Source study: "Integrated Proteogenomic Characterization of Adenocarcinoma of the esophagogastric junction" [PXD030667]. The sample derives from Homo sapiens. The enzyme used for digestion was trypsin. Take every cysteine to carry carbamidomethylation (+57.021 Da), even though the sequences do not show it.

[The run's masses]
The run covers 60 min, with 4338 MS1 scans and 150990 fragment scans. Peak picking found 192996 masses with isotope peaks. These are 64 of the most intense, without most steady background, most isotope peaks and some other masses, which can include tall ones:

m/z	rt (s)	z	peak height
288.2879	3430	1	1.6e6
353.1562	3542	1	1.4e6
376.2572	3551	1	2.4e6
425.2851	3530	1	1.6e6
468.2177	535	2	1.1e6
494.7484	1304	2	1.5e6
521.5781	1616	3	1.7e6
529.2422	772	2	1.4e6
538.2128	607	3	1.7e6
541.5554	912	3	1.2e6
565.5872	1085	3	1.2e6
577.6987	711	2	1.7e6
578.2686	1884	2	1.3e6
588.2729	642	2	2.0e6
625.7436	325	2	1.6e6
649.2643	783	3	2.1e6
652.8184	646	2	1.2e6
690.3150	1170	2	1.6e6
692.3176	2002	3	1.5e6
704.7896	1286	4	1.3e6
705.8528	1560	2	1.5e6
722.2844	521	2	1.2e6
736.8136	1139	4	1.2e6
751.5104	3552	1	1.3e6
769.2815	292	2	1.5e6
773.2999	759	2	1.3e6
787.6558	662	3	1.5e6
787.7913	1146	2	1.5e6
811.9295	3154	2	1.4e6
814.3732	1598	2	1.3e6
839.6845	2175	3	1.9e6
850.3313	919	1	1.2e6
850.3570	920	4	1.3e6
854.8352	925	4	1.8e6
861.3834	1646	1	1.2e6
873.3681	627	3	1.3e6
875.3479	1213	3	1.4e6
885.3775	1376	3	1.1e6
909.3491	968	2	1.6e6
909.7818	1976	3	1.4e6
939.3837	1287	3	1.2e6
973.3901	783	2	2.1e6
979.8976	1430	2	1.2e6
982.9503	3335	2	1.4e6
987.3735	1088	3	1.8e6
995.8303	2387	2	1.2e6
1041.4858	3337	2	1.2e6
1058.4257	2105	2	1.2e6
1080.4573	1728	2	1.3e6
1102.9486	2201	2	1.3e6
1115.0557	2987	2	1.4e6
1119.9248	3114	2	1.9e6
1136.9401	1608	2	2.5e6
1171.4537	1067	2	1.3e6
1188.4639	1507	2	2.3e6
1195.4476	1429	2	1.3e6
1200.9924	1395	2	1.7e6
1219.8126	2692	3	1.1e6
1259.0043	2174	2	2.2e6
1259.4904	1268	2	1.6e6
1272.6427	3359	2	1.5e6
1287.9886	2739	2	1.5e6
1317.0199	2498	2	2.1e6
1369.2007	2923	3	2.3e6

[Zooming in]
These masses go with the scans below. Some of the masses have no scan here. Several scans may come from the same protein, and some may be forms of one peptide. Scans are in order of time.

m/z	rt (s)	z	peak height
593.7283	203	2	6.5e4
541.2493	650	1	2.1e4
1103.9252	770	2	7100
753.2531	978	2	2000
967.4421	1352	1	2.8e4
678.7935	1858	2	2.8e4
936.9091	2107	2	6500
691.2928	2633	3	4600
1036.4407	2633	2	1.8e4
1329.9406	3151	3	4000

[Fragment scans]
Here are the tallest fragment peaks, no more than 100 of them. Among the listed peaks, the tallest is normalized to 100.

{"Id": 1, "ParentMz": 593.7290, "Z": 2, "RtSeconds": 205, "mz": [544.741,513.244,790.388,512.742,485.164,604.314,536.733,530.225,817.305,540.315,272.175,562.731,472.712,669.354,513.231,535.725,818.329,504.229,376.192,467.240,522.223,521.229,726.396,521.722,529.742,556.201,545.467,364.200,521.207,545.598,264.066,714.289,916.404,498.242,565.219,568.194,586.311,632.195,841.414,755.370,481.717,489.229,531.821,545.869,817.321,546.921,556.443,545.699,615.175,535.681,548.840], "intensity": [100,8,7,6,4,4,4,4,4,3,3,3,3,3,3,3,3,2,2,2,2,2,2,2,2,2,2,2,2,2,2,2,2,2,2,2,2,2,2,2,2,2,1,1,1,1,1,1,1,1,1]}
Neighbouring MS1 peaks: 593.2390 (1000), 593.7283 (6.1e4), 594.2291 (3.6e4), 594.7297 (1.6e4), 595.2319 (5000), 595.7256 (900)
Ions assigned: 272.175 [y2 +PR], 604.314 [y5 +M(+15.99)GK], 790.388 [y7 +GE], 481.717 [y9++ +GD], 565.219 [y10++ +S(+79.97)], 841.414 [y8-CH4SO], 472.712 [y9-H2O++], 485.164 [b6-H3PO4], 632.195 [b7-H3PO4], 817.321 [b9-H3PO4], 544.741 [p-H3PO4++]
Top candidate: GS(+79.97)GDGEM(+15.99)GKPR
Match confidence: very high

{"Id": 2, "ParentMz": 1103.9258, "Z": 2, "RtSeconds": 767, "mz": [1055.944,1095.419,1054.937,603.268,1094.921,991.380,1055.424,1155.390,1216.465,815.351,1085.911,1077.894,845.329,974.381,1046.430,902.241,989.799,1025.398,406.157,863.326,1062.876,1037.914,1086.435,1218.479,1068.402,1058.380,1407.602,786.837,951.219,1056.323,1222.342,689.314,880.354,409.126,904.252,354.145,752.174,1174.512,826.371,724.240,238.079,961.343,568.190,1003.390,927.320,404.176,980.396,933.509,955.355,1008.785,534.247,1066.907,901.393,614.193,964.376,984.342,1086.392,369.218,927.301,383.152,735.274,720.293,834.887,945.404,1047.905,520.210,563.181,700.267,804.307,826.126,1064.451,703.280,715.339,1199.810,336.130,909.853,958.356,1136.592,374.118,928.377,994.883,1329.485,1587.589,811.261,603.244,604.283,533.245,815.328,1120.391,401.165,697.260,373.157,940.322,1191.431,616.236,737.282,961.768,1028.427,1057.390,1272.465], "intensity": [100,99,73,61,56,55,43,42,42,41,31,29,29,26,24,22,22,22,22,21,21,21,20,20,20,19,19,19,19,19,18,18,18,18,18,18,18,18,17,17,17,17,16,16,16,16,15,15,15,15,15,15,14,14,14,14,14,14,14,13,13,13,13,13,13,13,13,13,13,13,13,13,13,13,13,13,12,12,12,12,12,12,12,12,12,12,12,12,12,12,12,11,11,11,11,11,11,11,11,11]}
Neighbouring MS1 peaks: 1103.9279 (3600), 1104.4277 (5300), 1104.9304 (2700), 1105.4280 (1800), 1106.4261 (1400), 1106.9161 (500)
Ions assigned: 603.268 [y6], 815.351 [y8 +PD], 1216.465 [y11 +PHS(+79.97)], 1587.589 [y14 +DQQ], 1003.390 [y18++], 735.274 [b7], 863.326 [b8 +Q], 991.380 [b9 +Q], 994.883 [y18-NH3++], 1037.914 [y19-H2O++], 845.329 [b8-H2O], 974.381 [b9-NH3], 1054.937 [p-H3PO4++], 1094.921 [p-H2O++], 1095.419 [p-NH3++], 614.193 [int. PHS(+79.97)PD]
Top candidate: NSSTETDQQPHS(+79.97)PDSSSSVH
Match confidence: low

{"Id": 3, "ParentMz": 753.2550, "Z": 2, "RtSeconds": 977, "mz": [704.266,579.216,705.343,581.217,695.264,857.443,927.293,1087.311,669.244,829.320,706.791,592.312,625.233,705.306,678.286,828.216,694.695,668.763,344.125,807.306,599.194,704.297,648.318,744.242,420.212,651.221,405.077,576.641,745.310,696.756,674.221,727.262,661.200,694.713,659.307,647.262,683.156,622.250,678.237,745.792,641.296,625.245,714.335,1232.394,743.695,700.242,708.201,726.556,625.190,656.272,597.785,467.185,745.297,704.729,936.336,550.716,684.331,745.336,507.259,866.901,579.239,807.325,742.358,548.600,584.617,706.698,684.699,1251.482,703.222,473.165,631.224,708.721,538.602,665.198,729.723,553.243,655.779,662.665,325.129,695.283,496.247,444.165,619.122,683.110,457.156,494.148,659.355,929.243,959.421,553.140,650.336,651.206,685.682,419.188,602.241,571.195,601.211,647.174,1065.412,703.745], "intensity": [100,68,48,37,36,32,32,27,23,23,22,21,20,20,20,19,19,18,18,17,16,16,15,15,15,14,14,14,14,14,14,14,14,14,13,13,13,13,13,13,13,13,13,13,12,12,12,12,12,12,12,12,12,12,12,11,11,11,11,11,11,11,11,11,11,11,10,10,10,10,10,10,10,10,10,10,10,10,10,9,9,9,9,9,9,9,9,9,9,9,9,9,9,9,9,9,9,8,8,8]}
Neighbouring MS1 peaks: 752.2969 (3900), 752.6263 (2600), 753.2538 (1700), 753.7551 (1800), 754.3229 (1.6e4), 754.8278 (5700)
Ions assigned: 419.188 [y3 +DER], 579.216 [y4 +C], 678.286 [y5 +V], 807.325 [y6 +E], 1065.412 [y8 +EE], 1232.394 [y9 +S(+79.97)], 674.221 [y10++ +D], 828.216 [b7], 927.293 [b8 +V], 1087.311 [b9 +C], 625.233 [y10-H3PO4++], 708.721 [y11-H2O++], 601.211 [b6-H3PO4], 829.320 [b8-H3PO4], 704.266 [p-H3PO4++], 744.242 [p-H2O++]
Top candidate: ASDS(+79.97)EEEVCDER
Match confidence: very high

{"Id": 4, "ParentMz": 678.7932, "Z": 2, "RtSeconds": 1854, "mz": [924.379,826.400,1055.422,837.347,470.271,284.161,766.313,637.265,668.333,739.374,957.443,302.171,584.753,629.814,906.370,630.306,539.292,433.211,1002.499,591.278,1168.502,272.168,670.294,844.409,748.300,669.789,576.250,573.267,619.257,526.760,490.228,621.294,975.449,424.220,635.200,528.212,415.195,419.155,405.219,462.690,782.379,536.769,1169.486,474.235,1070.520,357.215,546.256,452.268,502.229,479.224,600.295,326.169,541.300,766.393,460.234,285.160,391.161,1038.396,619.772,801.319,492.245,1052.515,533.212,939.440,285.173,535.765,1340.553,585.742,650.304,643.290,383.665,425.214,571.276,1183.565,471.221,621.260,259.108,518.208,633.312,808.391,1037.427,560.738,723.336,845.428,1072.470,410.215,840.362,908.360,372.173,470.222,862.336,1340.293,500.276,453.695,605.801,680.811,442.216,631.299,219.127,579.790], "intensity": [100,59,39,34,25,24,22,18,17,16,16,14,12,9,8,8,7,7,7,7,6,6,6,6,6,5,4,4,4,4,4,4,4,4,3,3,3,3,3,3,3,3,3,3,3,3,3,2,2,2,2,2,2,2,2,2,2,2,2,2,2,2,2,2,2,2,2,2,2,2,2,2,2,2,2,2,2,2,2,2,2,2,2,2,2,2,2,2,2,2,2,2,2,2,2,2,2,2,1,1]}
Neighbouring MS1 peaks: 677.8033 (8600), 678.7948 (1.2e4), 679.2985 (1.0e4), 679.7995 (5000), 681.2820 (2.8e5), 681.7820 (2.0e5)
Ions assigned: 272.168 [y2 +PR], 470.271 [y4 +PT], 637.265 [y5 +S(+79.97)], 766.313 [y6 +E], 383.665 [y6++], 837.347 [y7 +A], 924.379 [y8 +S], 462.690 [y8++], 1055.422 [y9 +M], 528.212 [y9++], 1168.502 [y10 +L], 584.753 [y10++], 302.171 [b3 +TSL], 433.211 [b4 +M], 591.278 [b6 +SA], 452.268 [y4-H2O], 539.292 [y5-H3PO4], 619.257 [y5-H2O], 668.333 [y6-H3PO4], 748.300 [y6-H2O], 739.374 [y7-H3PO4], 826.400 [y8-H3PO4], 906.370 [y8-H2O], 453.695 [y8-H2O++], 957.443 [y9-H3PO4], 1037.427 [y9-H2O], 1038.396 [y9-NH3], 479.224 [y9-H3PO4++], 1070.520 [y10-H3PO4], 535.765 [y10-H3PO4++], 576.250 [y10-NH3++], 284.161 [b3-H2O], 415.195 [b4-H2O], 502.229 [b5-H2O], 573.267 [b6-H2O], 629.814 [p-H3PO4++], 669.789 [p-H2O++], 670.294 [p-NH3++], 419.155 [int. MSAE]
Top candidate: TSLMSAES(+79.97)PTPR
Match confidence: high
Alternatives: TSLMSAESPT(+79.97)PR - very low
Same sequence; the site is what is uncertain.

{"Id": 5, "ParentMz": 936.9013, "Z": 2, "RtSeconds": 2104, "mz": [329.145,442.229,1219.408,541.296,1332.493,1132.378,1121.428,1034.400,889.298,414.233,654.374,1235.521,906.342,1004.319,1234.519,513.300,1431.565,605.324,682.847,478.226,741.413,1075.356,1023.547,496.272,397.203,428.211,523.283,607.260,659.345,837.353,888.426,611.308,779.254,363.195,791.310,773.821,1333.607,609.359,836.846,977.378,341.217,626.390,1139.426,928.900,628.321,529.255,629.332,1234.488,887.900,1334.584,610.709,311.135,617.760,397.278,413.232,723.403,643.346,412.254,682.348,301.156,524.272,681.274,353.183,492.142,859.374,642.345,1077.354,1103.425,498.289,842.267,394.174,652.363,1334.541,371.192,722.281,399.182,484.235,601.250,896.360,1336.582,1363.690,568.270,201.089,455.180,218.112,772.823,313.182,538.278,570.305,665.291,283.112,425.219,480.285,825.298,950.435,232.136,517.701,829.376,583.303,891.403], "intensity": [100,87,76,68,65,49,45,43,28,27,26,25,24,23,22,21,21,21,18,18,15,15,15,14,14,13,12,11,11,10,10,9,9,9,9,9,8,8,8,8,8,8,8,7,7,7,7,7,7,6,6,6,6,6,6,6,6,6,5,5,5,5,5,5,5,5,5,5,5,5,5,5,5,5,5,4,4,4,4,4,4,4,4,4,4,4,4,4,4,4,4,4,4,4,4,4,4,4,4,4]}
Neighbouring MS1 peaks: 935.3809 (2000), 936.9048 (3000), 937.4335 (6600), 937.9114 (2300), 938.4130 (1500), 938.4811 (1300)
Ions assigned: 363.195 [y3 +TSR], 478.226 [y4 +D], 607.260 [y5 +E], 889.298 [y7 +S(+79.97)D], 1004.319 [y8 +D], 1075.356 [y9 +A], 1132.378 [y10 +G], 1219.408 [y11 +S], 1332.493 [y12 +L], 1431.565 [y13 +V], 772.823 [y14++ +L], 836.846 [y15++ +Q], 201.089 [b2 +AE], 329.145 [b3 +Q], 442.229 [b4 +L], 541.296 [b5 +V], 654.374 [b6 +L], 741.413 [b7 +S], 791.310 [y7-H3PO4], 906.342 [y8-H3PO4], 977.378 [y9-H3PO4], 1034.400 [y10-H3PO4], 517.701 [y10-H3PO4++], 1121.428 [y11-H3PO4], 1234.519 [y12-H3PO4], 617.760 [y12-H3PO4++], 311.135 [b3-H2O], 523.283 [b5-H2O], 524.272 [b5-NH3], 723.403 [b7-H2O], 414.233 [a4], 513.300 [a5], 626.390 [a6], 887.900 [p-H3PO4++], 341.217 [int. QLV], 353.183 [int. EQL-H2O], 371.192 [int. EQL], 837.353 [y15++ 13C], 1235.521 [y12-H3PO4 13C]
Top candidate: AEQLVLSGADS(+79.97)DEDTSR
Match confidence: very high

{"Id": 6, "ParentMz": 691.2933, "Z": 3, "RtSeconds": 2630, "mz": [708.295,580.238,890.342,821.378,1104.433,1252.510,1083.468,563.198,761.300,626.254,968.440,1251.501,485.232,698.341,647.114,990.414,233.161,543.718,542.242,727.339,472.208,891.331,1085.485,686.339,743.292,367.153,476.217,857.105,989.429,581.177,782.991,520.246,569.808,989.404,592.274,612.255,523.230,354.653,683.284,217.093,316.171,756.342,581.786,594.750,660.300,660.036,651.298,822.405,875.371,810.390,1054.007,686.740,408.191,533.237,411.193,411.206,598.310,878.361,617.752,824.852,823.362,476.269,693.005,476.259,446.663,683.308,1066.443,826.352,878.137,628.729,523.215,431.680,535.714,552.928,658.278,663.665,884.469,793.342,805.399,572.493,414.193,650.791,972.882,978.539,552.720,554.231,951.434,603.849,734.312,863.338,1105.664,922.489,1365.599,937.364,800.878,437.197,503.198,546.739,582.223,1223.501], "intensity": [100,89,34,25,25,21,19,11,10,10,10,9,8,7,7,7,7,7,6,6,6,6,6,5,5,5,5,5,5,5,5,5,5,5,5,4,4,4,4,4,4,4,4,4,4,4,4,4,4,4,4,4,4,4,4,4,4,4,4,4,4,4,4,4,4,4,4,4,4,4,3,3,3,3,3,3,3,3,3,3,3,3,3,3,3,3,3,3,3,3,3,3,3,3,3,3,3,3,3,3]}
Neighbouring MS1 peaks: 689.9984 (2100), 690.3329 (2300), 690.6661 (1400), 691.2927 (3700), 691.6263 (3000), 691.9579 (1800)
Ions assigned: 408.191 [y3 +CTK], 523.215 [y4 +D], 580.238 [y5 +G], 708.295 [y6 +Q], 354.653 [y6++], 821.378 [y7 +L], 411.193 [y7++], 968.440 [y8 +F], 1083.468 [y9 +D], 542.242 [y9++], 563.198 [b3 +Y(+79.97)YR], 761.300 [b5 +PT], 890.342 [b6 +E], 989.404 [b7 +V], 1104.433 [b8 +D], 552.720 [b8++], 1251.501 [b9 +F], 626.254 [b9++], 476.217 [y8-NH3++], 1066.443 [y9-NH3], 533.237 [y9-H2O++], 743.292 [b5-H2O], 543.718 [b8-H2O++], 1223.501 [a9]
Top candidate: Y(+79.97)YRPTEVDFLQGDCTK
Match confidence: moderate
Alternatives: YY(+79.97)RPTEVDFLQGDCTK - very low
Same sequence; the site is what is uncertain.

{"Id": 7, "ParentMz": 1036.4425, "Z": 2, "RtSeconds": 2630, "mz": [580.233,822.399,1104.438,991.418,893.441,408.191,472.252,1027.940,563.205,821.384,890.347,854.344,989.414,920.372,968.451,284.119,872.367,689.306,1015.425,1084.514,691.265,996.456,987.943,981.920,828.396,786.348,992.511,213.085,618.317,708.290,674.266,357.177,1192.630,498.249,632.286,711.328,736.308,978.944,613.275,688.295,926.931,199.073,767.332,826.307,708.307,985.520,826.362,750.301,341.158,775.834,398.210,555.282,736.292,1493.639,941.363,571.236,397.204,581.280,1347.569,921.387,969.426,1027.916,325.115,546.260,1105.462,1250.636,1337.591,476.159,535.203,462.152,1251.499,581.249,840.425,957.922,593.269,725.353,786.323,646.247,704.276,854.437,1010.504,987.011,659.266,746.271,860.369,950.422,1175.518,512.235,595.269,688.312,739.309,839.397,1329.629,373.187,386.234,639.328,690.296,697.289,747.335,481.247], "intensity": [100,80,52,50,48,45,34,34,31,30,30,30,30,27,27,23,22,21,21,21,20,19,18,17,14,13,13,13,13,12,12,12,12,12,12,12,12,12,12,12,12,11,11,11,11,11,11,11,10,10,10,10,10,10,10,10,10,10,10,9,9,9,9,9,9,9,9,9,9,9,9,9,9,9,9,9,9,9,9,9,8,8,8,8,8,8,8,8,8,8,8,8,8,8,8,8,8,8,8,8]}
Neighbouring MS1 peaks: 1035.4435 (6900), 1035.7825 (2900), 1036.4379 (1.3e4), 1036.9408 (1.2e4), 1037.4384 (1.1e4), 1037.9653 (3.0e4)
Ions assigned: 408.191 [y3 +CTK], 580.233 [y5 +GD], 708.290 [y6 +Q], 821.384 [y7 +L], 968.451 [y8 +F], 563.205 [b3 +YY(+79.97)R], 890.347 [b6 +PTE], 989.414 [b7 +V], 1104.438 [b8 +D], 1251.499 [b9 +F], 690.296 [y6-H2O], 691.265 [y6-NH3], 950.422 [y8-H2O], 1347.569 [b10-NH3], 535.203 [a3], 1027.940 [p-NH3++]
Top candidate: YY(+79.97)RPTEVDFLQGDCTK
Match confidence: moderate
Alternatives: Y(+79.97)YRPTEVDFLQGDCTK - very low
Same sequence; the site is what is uncertain.

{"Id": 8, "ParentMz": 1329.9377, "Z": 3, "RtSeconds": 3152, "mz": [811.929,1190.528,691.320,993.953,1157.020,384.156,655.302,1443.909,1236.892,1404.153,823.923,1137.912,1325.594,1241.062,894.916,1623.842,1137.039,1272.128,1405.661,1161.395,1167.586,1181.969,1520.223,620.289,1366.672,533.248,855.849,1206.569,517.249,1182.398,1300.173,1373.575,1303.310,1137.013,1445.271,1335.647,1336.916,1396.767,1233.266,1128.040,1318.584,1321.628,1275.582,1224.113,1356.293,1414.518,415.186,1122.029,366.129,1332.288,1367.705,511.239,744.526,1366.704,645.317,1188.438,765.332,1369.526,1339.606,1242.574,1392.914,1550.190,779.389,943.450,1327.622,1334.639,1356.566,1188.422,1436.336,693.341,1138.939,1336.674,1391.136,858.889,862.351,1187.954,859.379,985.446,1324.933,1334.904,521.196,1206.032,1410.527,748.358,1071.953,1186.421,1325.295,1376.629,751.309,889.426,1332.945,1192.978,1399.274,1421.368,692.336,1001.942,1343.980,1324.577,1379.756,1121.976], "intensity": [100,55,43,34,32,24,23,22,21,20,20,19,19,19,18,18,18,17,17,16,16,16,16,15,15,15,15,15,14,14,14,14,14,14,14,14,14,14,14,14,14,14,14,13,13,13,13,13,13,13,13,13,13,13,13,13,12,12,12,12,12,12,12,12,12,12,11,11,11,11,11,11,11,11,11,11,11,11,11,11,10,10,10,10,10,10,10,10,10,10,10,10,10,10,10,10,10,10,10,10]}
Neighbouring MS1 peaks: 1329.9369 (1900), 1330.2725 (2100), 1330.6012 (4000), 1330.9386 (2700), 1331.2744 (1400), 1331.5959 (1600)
Ions assigned: no ion series assigned
Top candidate: not identified

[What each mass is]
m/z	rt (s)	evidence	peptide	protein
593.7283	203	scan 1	GS(+79.97)GDGEM(+15.99)GKPR	GMDS
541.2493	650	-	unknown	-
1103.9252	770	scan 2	NSSTETDQQPHS(+79.97)PDSSSSVH (only a guess)	JADE3, if the peptide is right
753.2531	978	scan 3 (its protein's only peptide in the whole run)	ASDS(+79.97)EEEVCDER	PSEN2 (rests on one peptide)
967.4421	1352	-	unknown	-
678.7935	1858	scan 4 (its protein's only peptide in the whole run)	TSLMSAES(+79.97)PTPR (site uncertain)	PSEN2 (rests on one peptide)
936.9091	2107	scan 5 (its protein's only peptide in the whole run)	AEQLVLSGADS(+79.97)DEDTSR	COBL (rests on one peptide)
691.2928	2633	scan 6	Y(+79.97)YRPTEVDFLQGDCTK (site uncertain)	GMDS
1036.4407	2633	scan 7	YY(+79.97)RPTEVDFLQGDCTK (site uncertain)	GMDS
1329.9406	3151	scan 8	unknown	-

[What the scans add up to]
- Scans 1, 6 and 7: 2 peptides of GDP-mannose 4,6 dehydratase (GMDS, O60547). These scans cover residues 13-23 and 323-338 of its 372 residues.
- Scans 3 and 4: 2 peptides of Presenilin-2 (PSEN2, P49810). These scans cover residues 6-29 of its 448 residues.